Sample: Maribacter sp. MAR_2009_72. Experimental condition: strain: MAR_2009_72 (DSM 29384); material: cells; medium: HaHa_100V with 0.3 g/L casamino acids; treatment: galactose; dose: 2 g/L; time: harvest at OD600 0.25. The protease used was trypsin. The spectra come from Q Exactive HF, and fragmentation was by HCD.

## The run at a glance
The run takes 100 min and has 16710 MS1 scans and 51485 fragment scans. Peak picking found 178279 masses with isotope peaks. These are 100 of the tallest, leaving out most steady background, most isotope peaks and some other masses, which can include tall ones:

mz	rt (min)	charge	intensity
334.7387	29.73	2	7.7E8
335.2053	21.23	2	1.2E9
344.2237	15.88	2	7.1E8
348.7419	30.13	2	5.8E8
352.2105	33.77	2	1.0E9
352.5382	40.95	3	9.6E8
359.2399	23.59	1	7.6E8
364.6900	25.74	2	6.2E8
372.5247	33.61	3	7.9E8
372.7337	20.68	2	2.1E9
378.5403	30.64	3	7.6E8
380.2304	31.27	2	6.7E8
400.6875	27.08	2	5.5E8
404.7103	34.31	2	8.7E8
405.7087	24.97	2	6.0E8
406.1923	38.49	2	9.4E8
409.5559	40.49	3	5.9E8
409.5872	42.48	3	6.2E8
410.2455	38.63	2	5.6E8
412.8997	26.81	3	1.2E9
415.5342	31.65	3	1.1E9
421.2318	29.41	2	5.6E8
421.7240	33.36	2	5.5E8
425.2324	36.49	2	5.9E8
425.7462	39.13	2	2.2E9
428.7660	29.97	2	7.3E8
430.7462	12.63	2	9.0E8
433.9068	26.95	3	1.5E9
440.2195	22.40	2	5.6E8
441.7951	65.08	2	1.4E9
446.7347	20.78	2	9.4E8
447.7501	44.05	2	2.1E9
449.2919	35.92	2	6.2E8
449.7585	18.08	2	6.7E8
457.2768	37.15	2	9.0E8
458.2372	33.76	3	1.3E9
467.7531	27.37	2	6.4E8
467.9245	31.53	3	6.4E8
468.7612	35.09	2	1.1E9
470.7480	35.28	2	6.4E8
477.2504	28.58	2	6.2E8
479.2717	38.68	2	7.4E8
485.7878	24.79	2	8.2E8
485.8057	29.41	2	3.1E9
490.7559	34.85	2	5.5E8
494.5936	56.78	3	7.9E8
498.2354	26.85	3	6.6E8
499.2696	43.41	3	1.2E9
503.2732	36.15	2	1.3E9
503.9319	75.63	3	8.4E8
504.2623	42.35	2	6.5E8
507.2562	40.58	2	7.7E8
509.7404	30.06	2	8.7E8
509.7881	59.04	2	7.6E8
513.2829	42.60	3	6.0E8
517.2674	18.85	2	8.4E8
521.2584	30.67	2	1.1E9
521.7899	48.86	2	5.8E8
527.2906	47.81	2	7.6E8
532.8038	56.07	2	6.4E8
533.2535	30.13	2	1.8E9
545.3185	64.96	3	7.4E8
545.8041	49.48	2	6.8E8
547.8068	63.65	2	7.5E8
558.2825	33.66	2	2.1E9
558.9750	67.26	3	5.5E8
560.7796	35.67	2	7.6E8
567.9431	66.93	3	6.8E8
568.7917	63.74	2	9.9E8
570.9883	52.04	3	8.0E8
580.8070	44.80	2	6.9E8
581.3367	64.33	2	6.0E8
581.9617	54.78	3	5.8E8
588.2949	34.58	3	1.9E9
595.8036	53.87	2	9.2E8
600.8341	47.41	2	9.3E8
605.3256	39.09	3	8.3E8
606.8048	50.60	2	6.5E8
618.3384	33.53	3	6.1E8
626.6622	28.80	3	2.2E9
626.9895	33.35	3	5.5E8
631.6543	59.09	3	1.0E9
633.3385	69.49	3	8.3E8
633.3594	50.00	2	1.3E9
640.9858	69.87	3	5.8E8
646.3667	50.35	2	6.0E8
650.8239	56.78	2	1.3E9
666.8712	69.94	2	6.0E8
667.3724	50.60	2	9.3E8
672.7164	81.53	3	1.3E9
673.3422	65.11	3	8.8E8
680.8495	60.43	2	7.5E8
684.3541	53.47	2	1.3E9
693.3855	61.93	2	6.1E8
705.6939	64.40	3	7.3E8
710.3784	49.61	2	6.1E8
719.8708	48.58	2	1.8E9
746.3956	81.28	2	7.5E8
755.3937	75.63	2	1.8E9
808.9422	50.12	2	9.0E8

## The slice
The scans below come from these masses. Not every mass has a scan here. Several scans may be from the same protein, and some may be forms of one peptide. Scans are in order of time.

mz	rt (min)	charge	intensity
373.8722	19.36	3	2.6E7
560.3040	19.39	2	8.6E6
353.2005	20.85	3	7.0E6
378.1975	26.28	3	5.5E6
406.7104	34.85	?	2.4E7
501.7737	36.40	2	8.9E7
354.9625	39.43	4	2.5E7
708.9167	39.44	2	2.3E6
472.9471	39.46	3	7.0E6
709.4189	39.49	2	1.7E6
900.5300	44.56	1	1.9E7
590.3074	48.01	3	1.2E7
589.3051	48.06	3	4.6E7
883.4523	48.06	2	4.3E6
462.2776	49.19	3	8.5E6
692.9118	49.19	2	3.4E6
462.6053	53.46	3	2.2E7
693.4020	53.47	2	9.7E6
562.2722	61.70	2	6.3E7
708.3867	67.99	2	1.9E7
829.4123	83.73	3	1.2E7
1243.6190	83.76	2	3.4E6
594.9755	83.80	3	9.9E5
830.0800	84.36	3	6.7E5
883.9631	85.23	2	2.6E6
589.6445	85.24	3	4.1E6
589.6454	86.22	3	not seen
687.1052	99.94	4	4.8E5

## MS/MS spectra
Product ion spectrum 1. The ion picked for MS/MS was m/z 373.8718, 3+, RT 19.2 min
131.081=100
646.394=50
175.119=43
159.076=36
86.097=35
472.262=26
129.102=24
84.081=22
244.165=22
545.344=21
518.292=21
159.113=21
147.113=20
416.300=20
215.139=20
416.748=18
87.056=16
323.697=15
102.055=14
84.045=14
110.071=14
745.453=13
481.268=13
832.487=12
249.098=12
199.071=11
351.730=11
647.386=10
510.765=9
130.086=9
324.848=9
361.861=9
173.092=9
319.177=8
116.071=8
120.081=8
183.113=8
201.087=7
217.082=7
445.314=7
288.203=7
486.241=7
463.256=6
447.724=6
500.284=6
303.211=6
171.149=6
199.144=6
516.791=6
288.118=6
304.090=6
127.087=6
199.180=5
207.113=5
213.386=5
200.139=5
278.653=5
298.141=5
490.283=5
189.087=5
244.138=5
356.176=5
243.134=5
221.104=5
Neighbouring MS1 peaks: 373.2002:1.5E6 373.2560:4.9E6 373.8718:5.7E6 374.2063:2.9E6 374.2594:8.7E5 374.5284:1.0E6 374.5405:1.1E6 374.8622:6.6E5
Interpretation: SAESVTELRK, firm, 99%
Assigned peaks: 84.045 is immonium E-H2O; 84.081 is immonium K-NH3; 86.097 is immonium L/I; 102.055 is immonium E; 129.102 is y1-H2O; 130.086 is y1-NH3; 131.081 is a2; 147.113 is y1; 159.076 is b2; 173.092 is internal-AE-CO; 189.087 is internal-ES-CO; 199.071 is internal-ES-H2O; 200.139 is y3-NH3^2+; 201.087 is internal-AE; 215.139 is internal-EL-CO; 217.082 is internal-ES; 243.134 is internal-EL; 288.118 is b3; 303.211 is y2; 323.697 is y5^2+; 416.300 is y3; 416.748 is y7^2+; 472.262 is y8-H2O^2+; 481.268 is y8^2+; 500.284 is internal-TELR; 516.791 is y9^2+; 545.344 is y4; 646.394 is y5; 745.453 is y6; 832.487 is y7

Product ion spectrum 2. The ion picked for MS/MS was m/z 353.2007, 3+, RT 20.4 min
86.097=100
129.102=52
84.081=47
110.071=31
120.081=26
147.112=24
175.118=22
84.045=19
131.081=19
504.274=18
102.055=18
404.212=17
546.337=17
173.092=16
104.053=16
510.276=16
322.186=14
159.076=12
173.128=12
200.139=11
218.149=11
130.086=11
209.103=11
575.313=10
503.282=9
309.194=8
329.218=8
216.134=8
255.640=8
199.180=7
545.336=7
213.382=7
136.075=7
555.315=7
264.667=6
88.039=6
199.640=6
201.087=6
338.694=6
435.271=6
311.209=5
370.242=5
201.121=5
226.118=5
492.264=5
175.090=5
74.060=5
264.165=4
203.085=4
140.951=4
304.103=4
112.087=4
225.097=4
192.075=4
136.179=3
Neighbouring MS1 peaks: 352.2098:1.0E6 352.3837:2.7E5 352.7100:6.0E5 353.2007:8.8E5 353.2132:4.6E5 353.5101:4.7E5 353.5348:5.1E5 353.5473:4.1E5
Interpretation: SKLPEVGEAK, firm, 99%
Assigned peaks: 74.060 is y1^2+; 84.045 is immonium E-H2O; 84.081 is immonium K-NH3; 86.097 is immonium L/I; 102.055 is immonium E; 129.102 is y1-H2O; 130.086 is y1-NH3; 147.112 is y1; 200.139 is y2-H2O; 201.121 is y2-NH3; 216.134 is b2; 218.149 is y2; 311.209 is b3-H2O; 329.218 is b3; 404.212 is y4; 503.282 is y5; 555.315 is b5

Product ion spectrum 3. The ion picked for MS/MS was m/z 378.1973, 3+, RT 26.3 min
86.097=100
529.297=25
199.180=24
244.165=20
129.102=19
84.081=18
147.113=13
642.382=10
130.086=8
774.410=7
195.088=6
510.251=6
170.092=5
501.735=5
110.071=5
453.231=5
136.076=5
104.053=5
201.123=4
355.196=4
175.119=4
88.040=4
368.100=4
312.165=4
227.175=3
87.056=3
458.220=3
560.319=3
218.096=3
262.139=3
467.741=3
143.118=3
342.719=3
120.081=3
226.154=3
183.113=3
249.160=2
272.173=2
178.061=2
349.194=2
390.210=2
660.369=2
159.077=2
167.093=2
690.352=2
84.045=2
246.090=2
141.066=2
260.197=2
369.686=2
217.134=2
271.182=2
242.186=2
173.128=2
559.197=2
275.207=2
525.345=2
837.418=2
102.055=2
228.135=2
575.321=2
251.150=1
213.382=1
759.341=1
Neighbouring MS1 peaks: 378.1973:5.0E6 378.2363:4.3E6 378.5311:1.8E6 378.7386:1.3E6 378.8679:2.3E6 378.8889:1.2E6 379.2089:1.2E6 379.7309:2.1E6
Interpretation: INMNLREDK, firm, 99%
Assigned peaks: 84.045 is immonium E-H2O; 84.081 is immonium K-NH3; 86.097 is immonium L/I; 87.056 is immonium N; 88.040 is immonium D; 102.055 is immonium E; 104.053 is immonium M; 129.102 is y1-H2O; 130.086 is y1-NH3; 147.113 is y1; 228.135 is b2; 262.139 is y2; 453.231 is y7^2+; 501.735 is y8-NH3^2+; 510.251 is y8^2+; 660.369 is y5; 774.410 is y6

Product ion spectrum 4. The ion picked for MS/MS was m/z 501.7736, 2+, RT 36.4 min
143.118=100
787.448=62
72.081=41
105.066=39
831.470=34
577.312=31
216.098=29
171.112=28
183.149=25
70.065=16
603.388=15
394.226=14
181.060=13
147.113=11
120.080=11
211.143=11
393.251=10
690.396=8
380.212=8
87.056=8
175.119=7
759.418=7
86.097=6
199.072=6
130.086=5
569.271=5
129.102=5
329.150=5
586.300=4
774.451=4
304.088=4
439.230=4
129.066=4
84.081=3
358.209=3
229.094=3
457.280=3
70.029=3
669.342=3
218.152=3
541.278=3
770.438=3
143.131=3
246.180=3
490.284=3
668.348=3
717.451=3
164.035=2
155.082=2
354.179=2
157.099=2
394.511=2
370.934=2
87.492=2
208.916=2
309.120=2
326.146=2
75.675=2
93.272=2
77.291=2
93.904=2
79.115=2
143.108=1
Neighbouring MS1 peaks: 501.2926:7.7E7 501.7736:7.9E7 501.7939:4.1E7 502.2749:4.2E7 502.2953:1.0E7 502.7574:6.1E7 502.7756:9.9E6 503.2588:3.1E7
Interpretation: SQPISMALR, fair, 80%; else something unlisted, speculative, 20%
Assigned peaks: 70.065 is immonium P; 86.097 is immonium L/I; 175.119 is y1; 199.072 is b2-NH3; 216.098 is b2; 394.226 is y7^2+; 490.284 is y4; 577.312 is y5; 690.396 is y6; 787.448 is y7

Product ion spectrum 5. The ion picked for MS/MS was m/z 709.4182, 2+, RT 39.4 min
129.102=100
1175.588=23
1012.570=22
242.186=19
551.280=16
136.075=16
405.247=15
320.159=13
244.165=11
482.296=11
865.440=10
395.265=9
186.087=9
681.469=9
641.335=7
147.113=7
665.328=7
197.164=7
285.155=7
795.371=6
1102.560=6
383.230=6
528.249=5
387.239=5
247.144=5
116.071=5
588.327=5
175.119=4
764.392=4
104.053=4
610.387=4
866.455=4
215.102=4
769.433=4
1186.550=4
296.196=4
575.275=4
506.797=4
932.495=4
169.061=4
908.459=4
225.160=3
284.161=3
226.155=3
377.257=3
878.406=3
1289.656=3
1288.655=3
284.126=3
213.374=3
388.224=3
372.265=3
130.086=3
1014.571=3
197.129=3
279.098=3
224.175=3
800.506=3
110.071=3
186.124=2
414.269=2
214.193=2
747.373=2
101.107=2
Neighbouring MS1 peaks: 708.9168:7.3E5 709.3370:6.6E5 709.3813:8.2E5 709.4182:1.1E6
Interpretation: IKYPDAMLLKPK picked at isotope +1, firm, 99%
Assigned peaks: 101.107 is immonium K; 104.053 is immonium M; 129.102 is y1-H2O; 130.086 is y1-NH3; 136.075 is immonium Y; 147.113 is y1; 214.193 is a2; 224.175 is b2-H2O; 225.160 is b2-NH3; 226.155 is y2-H2O; 242.186 is b2; 244.165 is y2; 284.126 is internal-PDA; 372.265 is y3; 377.257 is a3; 387.239 is b3-H2O; 388.224 is b3-NH3; 405.247 is b3; 506.797 is y9^2+; 528.249 is internal-PDAML; 588.327 is y10^2+; 641.335 is internal-PDAMLL; 800.506 is y7; 932.495 is b8

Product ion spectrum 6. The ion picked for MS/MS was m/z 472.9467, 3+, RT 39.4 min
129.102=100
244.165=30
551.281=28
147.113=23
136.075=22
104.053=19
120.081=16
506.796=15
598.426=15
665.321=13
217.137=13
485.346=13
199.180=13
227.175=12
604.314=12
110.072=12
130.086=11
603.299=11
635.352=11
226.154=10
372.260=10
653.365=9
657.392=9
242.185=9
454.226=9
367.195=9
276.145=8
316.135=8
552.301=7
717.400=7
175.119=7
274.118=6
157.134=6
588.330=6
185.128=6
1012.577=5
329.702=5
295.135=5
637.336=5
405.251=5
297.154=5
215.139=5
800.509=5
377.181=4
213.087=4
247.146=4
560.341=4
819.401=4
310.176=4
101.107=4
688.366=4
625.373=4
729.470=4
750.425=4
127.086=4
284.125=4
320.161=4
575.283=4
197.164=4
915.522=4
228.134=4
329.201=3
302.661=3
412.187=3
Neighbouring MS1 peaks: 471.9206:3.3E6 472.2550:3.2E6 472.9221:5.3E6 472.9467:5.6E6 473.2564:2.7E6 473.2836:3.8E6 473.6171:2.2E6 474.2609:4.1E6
Interpretation: IKYPDAMLLKPK, firm, 99%
Assigned peaks: 101.107 is immonium K; 104.053 is immonium M; 129.102 is y1-H2O; 130.086 is y1-NH3; 136.075 is immonium Y; 147.113 is y1; 226.154 is y2-H2O; 242.185 is b2; 244.165 is y2; 284.125 is internal-PDA; 372.260 is y3; 405.251 is b3; 485.346 is y4; 506.796 is y9^2+; 588.330 is y10^2+; 598.426 is y5; 688.366 is b6; 729.470 is y6; 800.509 is y7; 819.401 is b7; 915.522 is y8; 1012.577 is y9
Another precursor seems to contribute: KIYFTVNPSGYK/3 at m/z 472.92, with 310.176 is y2; 367.195 is y3; 454.226 is y4; 551.281 is y5; 653.365 is b5; 665.321 is y6

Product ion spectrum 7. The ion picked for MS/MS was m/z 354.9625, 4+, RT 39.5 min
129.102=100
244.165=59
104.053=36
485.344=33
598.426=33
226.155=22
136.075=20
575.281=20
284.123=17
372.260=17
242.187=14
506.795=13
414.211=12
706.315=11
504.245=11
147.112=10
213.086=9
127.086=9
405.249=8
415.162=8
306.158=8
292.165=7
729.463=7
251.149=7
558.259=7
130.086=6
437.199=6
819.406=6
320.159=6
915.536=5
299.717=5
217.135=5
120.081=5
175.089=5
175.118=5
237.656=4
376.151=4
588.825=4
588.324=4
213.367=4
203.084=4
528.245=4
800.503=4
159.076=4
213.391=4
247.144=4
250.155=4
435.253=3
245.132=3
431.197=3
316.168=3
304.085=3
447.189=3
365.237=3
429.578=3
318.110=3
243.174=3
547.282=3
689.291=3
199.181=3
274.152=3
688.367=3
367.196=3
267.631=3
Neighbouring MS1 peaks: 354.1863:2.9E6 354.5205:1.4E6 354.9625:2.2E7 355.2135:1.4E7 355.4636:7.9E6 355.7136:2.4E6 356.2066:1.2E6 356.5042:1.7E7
Same neutral mass as scan 6, at another charge and at about the same time. The peaks in common include scan 6's y3, y4, y5, y6, y7, y8, y9^2+ and y10^2+.
Interpretation: IKYPDAMLLKPK, firm, 99%
Assigned peaks: 104.053 is immonium M; 129.102 is y1-H2O; 130.086 is y1-NH3; 136.075 is immonium Y; 147.112 is y1; 175.089 is internal-AM-CO; 203.084 is internal-AM; 213.086 is internal-PD; 217.135 is internal-ML-CO; 226.155 is y2-H2O; 242.187 is b2; 243.174 is y4^2+; 244.165 is y2; 245.132 is internal-ML; 284.123 is internal-PDA; 292.165 is internal-KY; 299.717 is y5^2+; 316.168 is internal-AML; 318.110 is internal-DAM; 365.237 is y6^2+; 372.260 is y3; 376.151 is internal-YPD; 405.249 is b3; 415.162 is internal-PDAM; 431.197 is internal-DAML; 435.253 is y11^3+; 447.189 is internal-YPDA; 485.344 is y4; 504.245 is internal-KYPD; 506.795 is y9^2+; 528.245 is internal-PDAML; 588.324 is y10^2+; 588.825 is y10^2+ isotope; 598.426 is y5; 688.367 is b6; 729.463 is y6; 800.503 is y7; 819.406 is b7; 915.536 is y8

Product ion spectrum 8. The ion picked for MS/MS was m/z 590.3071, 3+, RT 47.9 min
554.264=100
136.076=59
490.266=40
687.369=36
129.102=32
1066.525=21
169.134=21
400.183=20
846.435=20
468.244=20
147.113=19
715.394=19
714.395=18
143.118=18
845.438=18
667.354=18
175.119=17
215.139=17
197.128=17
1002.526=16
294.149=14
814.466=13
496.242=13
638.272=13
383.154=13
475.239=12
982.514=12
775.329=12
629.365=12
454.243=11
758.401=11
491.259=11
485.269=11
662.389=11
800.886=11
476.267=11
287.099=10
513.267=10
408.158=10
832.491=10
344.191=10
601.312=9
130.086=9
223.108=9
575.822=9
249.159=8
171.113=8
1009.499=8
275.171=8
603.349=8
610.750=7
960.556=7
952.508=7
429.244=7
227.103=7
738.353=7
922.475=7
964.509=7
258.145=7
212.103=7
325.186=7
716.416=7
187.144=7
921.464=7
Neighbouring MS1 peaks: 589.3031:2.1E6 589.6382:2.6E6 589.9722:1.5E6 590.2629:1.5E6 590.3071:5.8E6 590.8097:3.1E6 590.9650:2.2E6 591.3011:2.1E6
Interpretation: AERPFIMYAPVQTDK picked at isotope +3, firm, 99%
Assigned peaks: 129.102 is y1-H2O; 130.086 is y1-NH3; 136.076 is immonium Y; 147.113 is y1; 325.186 is internal-PVQ; 344.191 is y6^2+; 454.243 is b4; 496.242 is b8-NH3^2+; 601.312 is b5; 687.369 is y6; 714.395 is b6; 715.394 is b6 isotope; 758.401 is y7; 845.438 is b7; 846.435 is b7 isotope; 921.464 is y8; 922.475 is y8 isotope

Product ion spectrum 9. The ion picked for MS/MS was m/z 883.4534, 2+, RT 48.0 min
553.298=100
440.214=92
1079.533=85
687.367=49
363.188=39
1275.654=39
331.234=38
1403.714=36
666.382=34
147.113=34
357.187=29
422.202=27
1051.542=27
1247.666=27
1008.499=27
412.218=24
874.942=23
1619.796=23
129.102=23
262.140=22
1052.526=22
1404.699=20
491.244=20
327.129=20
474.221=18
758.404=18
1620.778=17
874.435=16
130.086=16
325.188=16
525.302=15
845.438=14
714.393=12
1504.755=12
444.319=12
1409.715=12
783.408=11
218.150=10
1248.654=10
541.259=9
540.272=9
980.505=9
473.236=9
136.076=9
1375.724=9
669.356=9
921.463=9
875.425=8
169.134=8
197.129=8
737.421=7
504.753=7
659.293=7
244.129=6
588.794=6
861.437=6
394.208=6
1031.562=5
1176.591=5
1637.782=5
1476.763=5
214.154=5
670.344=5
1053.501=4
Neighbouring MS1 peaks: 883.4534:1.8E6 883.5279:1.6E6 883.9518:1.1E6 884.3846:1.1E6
Interpretation: AERPFIMYAPVQTDK, firm, 99%
Assigned peaks: 129.102 is y1-H2O; 130.086 is y1-NH3; 136.076 is immonium Y; 147.113 is y1; 169.134 is internal-PV-CO; 197.129 is internal-PV; 244.129 is y2-H2O; 262.140 is y2; 325.188 is internal-PVQ; 357.187 is b3; 363.188 is y3; 473.236 is y4-H2O; 474.221 is y4-NH3; 491.244 is y4; 504.753 is b8^2+; 540.272 is b9^2+; 541.259 is internal-PVQTD; 588.794 is b10^2+; 669.356 is y6-H2O; 670.344 is y6-NH3; 687.367 is y6; 714.393 is b6; 758.404 is y7; 783.408 is y13^2+; 845.438 is b7; 874.435 is prec-H2O^2+; 874.942 is prec-NH3^2+; 921.463 is y8; 980.505 is a8; 1008.499 is b8; 1051.542 is a9; 1079.533 is b9; 1176.591 is b10; 1247.666 is a11; 1275.654 is b11; 1375.724 is a12; 1403.714 is b12; 1409.715 is y12; 1476.763 is a13; 1504.755 is b13; 1619.796 is b14

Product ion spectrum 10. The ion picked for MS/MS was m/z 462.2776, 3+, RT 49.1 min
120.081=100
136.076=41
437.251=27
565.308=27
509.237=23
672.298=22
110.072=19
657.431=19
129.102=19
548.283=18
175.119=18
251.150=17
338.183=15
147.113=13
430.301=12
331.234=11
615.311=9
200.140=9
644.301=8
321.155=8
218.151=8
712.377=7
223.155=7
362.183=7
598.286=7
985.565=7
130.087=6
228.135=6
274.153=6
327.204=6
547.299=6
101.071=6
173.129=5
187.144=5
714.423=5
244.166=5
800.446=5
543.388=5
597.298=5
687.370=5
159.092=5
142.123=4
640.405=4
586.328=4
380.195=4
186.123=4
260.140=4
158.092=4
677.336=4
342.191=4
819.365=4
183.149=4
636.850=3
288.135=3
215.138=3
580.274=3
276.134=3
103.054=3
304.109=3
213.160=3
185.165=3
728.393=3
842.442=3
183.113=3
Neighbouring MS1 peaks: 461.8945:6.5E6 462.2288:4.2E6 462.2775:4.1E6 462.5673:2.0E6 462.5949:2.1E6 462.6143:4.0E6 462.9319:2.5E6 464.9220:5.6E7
Interpretation: DKLSNGLNIVLAK, firm, 99%
Assigned peaks: 129.102 is y1-H2O; 130.087 is y1-NH3; 147.113 is y1; 200.140 is y2-H2O; 218.151 is y2; 331.234 is y3; 430.301 is y4; 543.388 is y5; 597.298 is b6-H2O; 598.286 is b6-NH3; 615.311 is b6; 640.405 is y6-NH3; 657.431 is y6; 728.393 is b7; 842.442 is b8
Another precursor seems to contribute: HLEEYFQVYR/3 at m/z 461.90, with 175.119 is y1; 251.150 is b2; 338.183 is y2; 380.195 is b3; 437.251 is y3; 509.237 is b4; 565.308 is y4; 672.298 is b5; 712.377 is y5; 819.365 is b6

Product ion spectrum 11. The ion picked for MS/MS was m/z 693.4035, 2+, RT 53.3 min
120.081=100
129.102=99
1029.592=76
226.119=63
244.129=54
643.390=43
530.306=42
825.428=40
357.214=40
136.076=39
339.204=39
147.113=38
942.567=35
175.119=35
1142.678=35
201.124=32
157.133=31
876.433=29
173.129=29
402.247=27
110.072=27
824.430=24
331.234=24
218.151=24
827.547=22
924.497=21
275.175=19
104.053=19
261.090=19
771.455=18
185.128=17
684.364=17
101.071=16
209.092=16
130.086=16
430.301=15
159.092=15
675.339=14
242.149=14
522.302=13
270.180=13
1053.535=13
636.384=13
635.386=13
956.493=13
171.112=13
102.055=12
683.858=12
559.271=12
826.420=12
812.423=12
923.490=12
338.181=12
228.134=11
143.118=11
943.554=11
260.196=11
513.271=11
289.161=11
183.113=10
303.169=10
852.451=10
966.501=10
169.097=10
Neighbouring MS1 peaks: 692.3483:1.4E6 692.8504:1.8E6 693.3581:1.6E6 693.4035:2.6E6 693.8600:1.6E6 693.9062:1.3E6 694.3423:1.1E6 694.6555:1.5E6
Against scan 10, this peptide measures about 0.98 Da heavier. Shared peaks include that scan's y1, y2, y3 and y4.
Interpretation: DKLSN(deam)GLNIVLAK, firm, 99%
Assigned peaks: 129.102 is y1-H2O; 130.086 is y1-NH3; 147.113 is y1; 201.124 is y2-NH3; 218.151 is y2; 226.119 is b2-H2O; 244.129 is b2; 331.234 is y3; 339.204 is b3-H2O; 357.214 is b3; 430.301 is y4; 559.271 is b5; 942.567 is y9; 956.493 is b9; 1029.592 is y10; 1142.678 is y11

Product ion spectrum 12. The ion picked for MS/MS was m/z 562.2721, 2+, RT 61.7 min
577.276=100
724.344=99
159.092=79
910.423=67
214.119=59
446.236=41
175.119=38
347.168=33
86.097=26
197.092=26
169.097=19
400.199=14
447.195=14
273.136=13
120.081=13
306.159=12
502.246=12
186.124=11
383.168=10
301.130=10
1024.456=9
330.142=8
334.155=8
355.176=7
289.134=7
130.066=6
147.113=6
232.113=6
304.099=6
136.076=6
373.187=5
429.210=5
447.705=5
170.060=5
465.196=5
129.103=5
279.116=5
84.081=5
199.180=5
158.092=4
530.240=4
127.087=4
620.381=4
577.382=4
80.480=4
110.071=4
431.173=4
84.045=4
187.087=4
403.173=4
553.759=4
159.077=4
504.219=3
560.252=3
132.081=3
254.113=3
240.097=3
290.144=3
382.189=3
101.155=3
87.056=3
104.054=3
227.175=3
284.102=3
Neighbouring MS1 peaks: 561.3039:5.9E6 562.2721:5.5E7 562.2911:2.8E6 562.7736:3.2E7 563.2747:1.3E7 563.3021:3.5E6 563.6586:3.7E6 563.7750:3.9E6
Interpretation: VNWFMVGDR, firm, 99%
Assigned peaks: 87.056 is immonium N; 104.054 is immonium M; 120.081 is immonium F; 158.092 is y1-NH3; 159.092 is immonium W; 175.119 is y1; 186.124 is a2; 197.092 is b2-NH3; 214.119 is b2; 273.136 is internal-NW-CO; 279.116 is internal-FM; 290.144 is y2; 301.130 is internal-NW; 306.159 is internal-WF-CO; 330.142 is y3-NH3; 334.155 is internal-WF; 347.168 is y3; 382.189 is b3-H2O; 383.168 is b3-NH3; 400.199 is b3; 429.210 is y4-NH3; 446.236 is y4; 465.196 is internal-WFM; 504.219 is y8-NH3^2+; 530.240 is b4-NH3; 553.759 is prec-NH3^2+; 560.252 is y5-NH3; 577.276 is y5; 724.344 is y6; 910.423 is y7

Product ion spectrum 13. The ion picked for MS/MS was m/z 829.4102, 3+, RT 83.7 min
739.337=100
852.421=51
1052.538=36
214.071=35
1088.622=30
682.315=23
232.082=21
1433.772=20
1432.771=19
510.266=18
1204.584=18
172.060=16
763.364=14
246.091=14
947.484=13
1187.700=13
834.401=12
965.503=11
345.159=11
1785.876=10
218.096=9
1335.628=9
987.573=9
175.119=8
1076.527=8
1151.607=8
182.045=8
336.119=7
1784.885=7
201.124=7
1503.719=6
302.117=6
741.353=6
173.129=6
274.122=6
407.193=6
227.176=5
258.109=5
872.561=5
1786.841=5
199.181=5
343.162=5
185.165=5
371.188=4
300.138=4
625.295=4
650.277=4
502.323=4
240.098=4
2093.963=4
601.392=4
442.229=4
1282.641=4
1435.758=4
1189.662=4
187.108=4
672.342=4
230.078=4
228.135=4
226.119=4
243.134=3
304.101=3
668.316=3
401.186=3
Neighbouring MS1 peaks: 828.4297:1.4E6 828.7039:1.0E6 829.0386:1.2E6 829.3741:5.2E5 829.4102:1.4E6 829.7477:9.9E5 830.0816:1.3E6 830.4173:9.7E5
Interpretation: YGDVSQIALEQMVSILGGDFTSR, firm, 99%
Assigned peaks: 173.129 is internal-SI-CO; 175.119 is y1; 187.108 is internal-VS; 199.181 is internal-IL-CO; 201.124 is internal-SI; 227.176 is internal-IL; 228.135 is internal-LGG; 230.078 is internal-GGD; 240.098 is internal-EQ-H2O; 243.134 is internal-LE; 258.109 is internal-EQ; 336.119 is b3; 343.162 is internal-LGGD; 442.229 is internal-ALEQ; 510.266 is y4; 625.295 is y5; 650.277 is b6; 682.315 is y6; 739.337 is y7; 763.364 is b7; 834.401 is b8; 852.421 is y8; 947.484 is b9; 965.503 is y9; 1052.538 is y10; 1076.527 is b10; 1151.607 is y11; 1204.584 is b11; 1282.641 is y12; 1335.628 is b12; 1503.719 is b14-H2O

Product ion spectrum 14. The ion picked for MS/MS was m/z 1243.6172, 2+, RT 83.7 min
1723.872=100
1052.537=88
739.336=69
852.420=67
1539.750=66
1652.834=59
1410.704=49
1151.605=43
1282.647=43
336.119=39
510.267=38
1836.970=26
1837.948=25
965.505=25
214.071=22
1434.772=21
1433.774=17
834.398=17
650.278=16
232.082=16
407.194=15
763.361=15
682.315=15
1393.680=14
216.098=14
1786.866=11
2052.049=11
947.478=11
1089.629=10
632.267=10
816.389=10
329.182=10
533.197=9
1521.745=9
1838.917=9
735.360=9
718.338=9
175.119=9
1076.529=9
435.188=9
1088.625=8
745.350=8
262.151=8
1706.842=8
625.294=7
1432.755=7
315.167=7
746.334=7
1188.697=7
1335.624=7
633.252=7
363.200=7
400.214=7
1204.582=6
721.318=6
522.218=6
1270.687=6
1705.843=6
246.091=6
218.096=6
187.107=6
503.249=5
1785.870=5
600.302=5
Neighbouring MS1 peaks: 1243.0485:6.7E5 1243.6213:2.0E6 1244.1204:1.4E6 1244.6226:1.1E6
Same neutral mass as scan 13, in a different charge state and at about the same time. Recurring here: scan 13's y5, y6, y7, y8, y9, y10, y11 and y12.
Interpretation: YGDVSQIALEQMVSILGGDFTSR, firm, 99%
Assigned peaks: 175.119 is y1; 187.107 is internal-VS; 216.098 is internal-SQ; 262.151 is y2; 315.167 is internal-VSQ; 329.182 is internal-SQI; 336.119 is b3; 363.200 is y3; 407.194 is a4; 435.188 is b4; 510.267 is y4; 522.218 is b5; 625.294 is y5; 632.267 is b6-H2O; 633.252 is b6-NH3; 650.278 is b6; 682.315 is y6; 739.336 is y7; 745.350 is b7-H2O; 746.334 is b7-NH3; 763.361 is b7; 816.389 is b8-H2O; 834.398 is b8; 852.420 is y8; 947.478 is b9; 965.505 is y9; 1052.537 is y10; 1076.529 is b10; 1151.605 is y11; 1204.582 is b11; 1282.647 is y12; 1335.624 is b12; 1393.680 is y13-NH3; 1410.704 is y13; 1539.750 is y14; 1652.834 is y15; 1705.843 is y16-H2O; 1706.842 is y16-NH3; 1723.872 is y16; 2052.049 is y19

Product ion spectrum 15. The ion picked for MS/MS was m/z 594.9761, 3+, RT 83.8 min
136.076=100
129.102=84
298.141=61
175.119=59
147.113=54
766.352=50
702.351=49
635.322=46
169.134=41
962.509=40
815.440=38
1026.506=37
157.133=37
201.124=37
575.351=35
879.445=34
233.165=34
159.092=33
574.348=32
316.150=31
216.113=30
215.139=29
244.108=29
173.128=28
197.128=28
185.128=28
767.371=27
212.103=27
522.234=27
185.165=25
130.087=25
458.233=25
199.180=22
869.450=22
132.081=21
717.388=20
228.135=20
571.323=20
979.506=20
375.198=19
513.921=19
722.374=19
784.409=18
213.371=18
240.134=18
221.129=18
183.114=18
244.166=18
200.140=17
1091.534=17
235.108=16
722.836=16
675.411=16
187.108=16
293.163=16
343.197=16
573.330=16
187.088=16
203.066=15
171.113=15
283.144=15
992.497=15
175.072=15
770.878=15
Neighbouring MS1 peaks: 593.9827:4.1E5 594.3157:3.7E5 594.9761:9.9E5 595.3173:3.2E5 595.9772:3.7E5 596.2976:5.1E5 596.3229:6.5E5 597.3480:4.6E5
Interpretation: DSLVGTALFLMLM(ox)AER, firm, 99%
Assigned peaks: 175.072 is a2; 175.119 is y1; 203.066 is b2; 298.141 is b3-H2O; 316.150 is b3; 343.197 is internal-GTAL; 375.198 is y3; 458.233 is y4-CH4SO; 522.234 is y4; 571.323 is y5-CH4SO; 635.322 is y5; 766.352 is y6; 815.440 is y7-CH4SO; 879.445 is y7; 962.509 is y8-CH4SO; 1026.506 is y8

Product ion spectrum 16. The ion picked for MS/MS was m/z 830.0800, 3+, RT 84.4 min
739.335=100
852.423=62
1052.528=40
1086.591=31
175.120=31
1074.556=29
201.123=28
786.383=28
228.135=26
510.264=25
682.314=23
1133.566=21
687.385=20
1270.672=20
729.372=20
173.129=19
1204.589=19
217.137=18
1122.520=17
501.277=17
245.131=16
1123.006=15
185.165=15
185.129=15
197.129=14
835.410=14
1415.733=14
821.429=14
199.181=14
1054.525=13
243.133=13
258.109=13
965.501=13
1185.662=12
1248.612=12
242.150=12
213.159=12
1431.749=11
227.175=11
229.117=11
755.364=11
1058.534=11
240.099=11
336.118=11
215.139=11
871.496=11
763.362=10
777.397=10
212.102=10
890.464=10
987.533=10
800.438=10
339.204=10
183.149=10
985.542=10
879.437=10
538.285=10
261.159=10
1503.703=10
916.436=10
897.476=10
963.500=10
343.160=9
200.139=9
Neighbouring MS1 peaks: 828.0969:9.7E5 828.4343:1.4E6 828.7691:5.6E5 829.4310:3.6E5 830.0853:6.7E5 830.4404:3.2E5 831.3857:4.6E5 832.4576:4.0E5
Interpretation: YGDVSQIALEQMVSILGGDFTSR picked at isotope +2, firm, 98%
Assigned peaks: 175.120 is y1; 228.135 is internal-LGG; 336.118 is b3; 343.160 is internal-LGGD; 510.264 is y4; 682.314 is y6; 739.335 is y7; 763.362 is b7; 852.423 is y8; 965.501 is y9; 1052.528 is y10; 1133.566 is y21^2+; 1204.589 is b11; 1503.703 is b14-H2O

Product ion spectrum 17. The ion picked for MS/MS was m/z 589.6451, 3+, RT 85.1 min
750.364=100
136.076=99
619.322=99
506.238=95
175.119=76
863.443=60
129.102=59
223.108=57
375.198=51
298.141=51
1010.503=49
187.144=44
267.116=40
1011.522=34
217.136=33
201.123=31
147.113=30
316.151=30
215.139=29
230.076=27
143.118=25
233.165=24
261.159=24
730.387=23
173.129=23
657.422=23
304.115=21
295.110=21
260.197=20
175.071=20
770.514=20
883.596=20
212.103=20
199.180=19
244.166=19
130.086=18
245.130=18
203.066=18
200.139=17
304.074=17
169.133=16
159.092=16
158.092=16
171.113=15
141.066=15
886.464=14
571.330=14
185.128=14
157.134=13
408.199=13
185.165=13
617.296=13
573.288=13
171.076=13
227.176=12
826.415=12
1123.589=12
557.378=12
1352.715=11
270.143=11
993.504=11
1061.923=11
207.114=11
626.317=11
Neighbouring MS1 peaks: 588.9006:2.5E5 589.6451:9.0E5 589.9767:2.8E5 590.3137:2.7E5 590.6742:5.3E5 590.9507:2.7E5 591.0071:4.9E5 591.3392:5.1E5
Compared with scan 15, this peptide measures about 15.99 Da lighter. Recurring here: scan 15's b2, b3, y1 and y3. Moved by the same mass: scan 15's y4 to 506.238, y5 to 619.322, y6 to 750.364, y7 to 863.443, y8 to 1010.503.
Interpretation: DSLVGTALFLMLMAER, firm, 99%
Assigned peaks: 157.134 is internal-AL-CO; 158.092 is y1-NH3; 173.129 is internal-SL-CO; 175.071 is a2; 175.119 is y1; 185.128 is internal-AL; 201.123 is internal-SL; 203.066 is b2; 217.136 is internal-LM-CO; 233.165 is internal-LF-CO; 245.130 is internal-LM; 261.159 is internal-LF; 298.141 is b3-H2O; 316.151 is b3; 375.198 is y3; 506.238 is y4; 573.288 is b6; 619.322 is y5; 626.317 is b7-H2O; 750.364 is y6; 863.443 is y7; 886.464 is b9-H2O; 1010.503 is y8; 1123.589 is y9; 1352.715 is y12

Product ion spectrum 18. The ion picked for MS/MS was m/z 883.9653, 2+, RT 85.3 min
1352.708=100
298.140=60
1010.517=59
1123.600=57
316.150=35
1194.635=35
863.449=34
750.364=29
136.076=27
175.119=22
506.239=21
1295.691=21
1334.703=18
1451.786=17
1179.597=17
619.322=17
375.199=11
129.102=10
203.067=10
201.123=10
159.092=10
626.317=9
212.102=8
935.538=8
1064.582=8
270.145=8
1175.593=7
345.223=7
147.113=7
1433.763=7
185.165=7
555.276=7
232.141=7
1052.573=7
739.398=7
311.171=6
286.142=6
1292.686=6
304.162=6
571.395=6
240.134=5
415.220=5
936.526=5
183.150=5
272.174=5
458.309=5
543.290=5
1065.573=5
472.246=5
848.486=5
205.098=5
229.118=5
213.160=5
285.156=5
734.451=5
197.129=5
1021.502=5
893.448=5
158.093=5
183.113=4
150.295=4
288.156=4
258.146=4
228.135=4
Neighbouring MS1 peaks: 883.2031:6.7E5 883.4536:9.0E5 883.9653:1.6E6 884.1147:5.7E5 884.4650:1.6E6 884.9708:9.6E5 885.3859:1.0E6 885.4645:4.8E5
The same neutral mass as scan 17, at another charge and at about the same time. The peaks in common include that scan's y3, y4, y5, y6, y7, y8, y9 and y12.
Interpretation: DSLVGTALFLMLMAER, firm, 99%
Assigned peaks: 158.093 is y1-NH3; 175.119 is y1; 183.113 is internal-SL-H2O; 185.165 is internal-LV-CO; 201.123 is internal-SL; 203.067 is b2; 213.160 is internal-LV; 240.134 is internal-VGT-H2O; 258.146 is internal-VGT; 288.156 is a3; 298.140 is b3-H2O; 304.162 is y2; 316.150 is b3; 375.199 is y3; 415.220 is b4; 472.246 is b5; 506.239 is y4; 555.276 is b6-H2O; 619.322 is y5; 626.317 is b7-H2O; 739.398 is b8-H2O; 750.364 is y6; 863.449 is y7; 1010.517 is y8; 1123.600 is y9; 1194.635 is y10; 1295.691 is y11; 1334.703 is y12-H2O; 1352.708 is y12; 1433.763 is y13-H2O; 1451.786 is y13

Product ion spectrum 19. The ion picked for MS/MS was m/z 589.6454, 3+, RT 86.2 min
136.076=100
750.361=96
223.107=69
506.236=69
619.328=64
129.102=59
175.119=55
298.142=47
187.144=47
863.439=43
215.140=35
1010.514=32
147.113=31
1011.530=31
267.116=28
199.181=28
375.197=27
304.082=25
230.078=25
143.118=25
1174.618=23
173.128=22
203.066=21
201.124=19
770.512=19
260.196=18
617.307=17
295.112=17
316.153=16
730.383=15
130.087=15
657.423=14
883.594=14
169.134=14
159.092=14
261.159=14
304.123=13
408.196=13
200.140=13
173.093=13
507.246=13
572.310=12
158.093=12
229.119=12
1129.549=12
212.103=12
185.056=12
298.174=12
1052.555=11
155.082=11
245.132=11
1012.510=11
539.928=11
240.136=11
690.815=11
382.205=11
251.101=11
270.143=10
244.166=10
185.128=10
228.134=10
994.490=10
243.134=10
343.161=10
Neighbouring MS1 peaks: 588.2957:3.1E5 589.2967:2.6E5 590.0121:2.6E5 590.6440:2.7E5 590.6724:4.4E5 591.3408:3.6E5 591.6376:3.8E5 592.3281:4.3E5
The same precursor as scan 17. Recurring here: scan 17's b3, y1, y3, y4, y5, y6, y7 and y8.
Interpretation: DSLVGTALFLMLMAER, firm, 99%
Assigned peaks: 158.093 is y1-NH3; 175.119 is y1; 185.056 is b2-H2O; 203.066 is b2; 298.142 is b3-H2O; 316.153 is b3; 375.197 is y3; 506.236 is y4; 619.328 is y5; 750.361 is y6; 863.439 is y7; 1010.514 is y8

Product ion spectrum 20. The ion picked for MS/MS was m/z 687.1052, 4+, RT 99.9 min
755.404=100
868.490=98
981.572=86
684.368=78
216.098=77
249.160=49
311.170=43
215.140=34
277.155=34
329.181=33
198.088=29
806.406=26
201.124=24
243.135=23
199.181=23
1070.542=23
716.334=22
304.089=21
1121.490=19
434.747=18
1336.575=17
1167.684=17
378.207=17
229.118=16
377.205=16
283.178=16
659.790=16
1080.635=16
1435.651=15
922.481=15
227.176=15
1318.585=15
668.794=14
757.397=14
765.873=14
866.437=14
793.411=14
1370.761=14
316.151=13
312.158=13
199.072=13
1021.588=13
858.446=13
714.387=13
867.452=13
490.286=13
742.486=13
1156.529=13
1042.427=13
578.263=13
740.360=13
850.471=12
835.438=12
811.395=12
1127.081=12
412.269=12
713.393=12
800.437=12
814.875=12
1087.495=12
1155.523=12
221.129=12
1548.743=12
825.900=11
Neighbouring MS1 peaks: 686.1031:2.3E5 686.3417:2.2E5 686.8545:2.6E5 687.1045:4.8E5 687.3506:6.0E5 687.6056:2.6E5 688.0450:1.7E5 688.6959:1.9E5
Interpretation: NTLYLMDRPESEQSVILAGHLTEK picked at isotope +1, firm, 99%
Assigned peaks: 198.088 is b2-H2O; 199.072 is b2-NH3; 199.181 is internal-IL-CO; 215.140 is internal-TL; 216.098 is b2; 227.176 is internal-IL; 249.160 is internal-LY-CO; 277.155 is internal-LY; 311.170 is b3-H2O; 312.158 is b3-NH3; 329.181 is b3; 377.205 is y3; 378.207 is y7^2+; 434.747 is y8^2+; 490.286 is y4; 684.368 is y6; 716.334 is b12-H2O^2+; 755.404 is y7; 850.471 is y8-H2O; 868.490 is y8; 981.572 is y9; 1070.542 is y19^2+; 1080.635 is y10; 1127.081 is y20^2+; 1167.684 is y11

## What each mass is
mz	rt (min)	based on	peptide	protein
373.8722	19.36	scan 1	SAESVTELRK	Predicted Zn-dependent peptidase (A0A1H4R627)
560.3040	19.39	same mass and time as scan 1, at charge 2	SAESVTELRK	Predicted Zn-dependent peptidase (A0A1H4R627)
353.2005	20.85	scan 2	SKLPEVGEAK	Predicted Zn-dependent peptidase (A0A1H4R627)
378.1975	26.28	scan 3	INMNLREDK	Predicted Zn-dependent peptidase (A0A1H4R627)
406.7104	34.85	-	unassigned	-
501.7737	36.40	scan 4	SQPISMALR (uncertain)	Predicted Zn-dependent peptidase (A0A1H4R627), if the peptide is right
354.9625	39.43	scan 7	IKYPDAMLLKPK	-
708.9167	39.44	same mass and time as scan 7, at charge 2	IKYPDAMLLKPK	-
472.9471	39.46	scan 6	IKYPDAMLLKPK	-
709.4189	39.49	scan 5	IKYPDAMLLKPK picked at isotope +1	-
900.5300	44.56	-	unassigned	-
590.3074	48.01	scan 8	AERPFIMYAPVQTDK picked at isotope +3	Predicted Zn-dependent peptidase (A0A1H4R627)
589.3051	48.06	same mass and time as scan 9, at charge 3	AERPFIMYAPVQTDK	Predicted Zn-dependent peptidase (A0A1H4R627)
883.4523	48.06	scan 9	AERPFIMYAPVQTDK	Predicted Zn-dependent peptidase (A0A1H4R627)
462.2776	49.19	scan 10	DKLSNGLNIVLAK	Predicted Zn-dependent peptidase (A0A1H4R627)
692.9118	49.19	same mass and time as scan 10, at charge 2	DKLSNGLNIVLAK	Predicted Zn-dependent peptidase (A0A1H4R627)
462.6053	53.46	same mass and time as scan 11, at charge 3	DKLSN(deam)GLNIVLAK	Predicted Zn-dependent peptidase (A0A1H4R627)
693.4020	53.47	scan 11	DKLSN(deam)GLNIVLAK	Predicted Zn-dependent peptidase (A0A1H4R627)
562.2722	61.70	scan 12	VNWFMVGDR	Predicted Zn-dependent peptidase (A0A1H4R627)
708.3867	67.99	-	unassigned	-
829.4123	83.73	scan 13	YGDVSQIALEQMVSILGGDFTSR	Predicted Zn-dependent peptidase (A0A1H4R627)
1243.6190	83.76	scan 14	YGDVSQIALEQMVSILGGDFTSR	Predicted Zn-dependent peptidase (A0A1H4R627)
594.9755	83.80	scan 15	DSLVGTALFLMLM(ox)AER	-
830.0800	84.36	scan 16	YGDVSQIALEQMVSILGGDFTSR picked at isotope +2	Predicted Zn-dependent peptidase (A0A1H4R627)
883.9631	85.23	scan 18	DSLVGTALFLMLMAER	-
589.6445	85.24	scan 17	DSLVGTALFLMLMAER	-
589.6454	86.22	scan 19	DSLVGTALFLMLMAER	-
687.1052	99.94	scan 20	NTLYLMDRPESEQSVILAGHLTEK picked at isotope +1	Predicted Zn-dependent peptidase (A0A1H4R627)

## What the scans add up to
- Scans 1, 2, 3, 8, 9, 10, 11, 12, 13, 14, 16 and 20: 8 peptides of Predicted Zn-dependent peptidase (SAMN05192540_2771, A0A1H4R627, Maribacter dokdonensis). These scans cover residues 460-469, 479-491, 704-759, 774-798 and 880-888 of its 926 residues. Scan 4 may belong here too.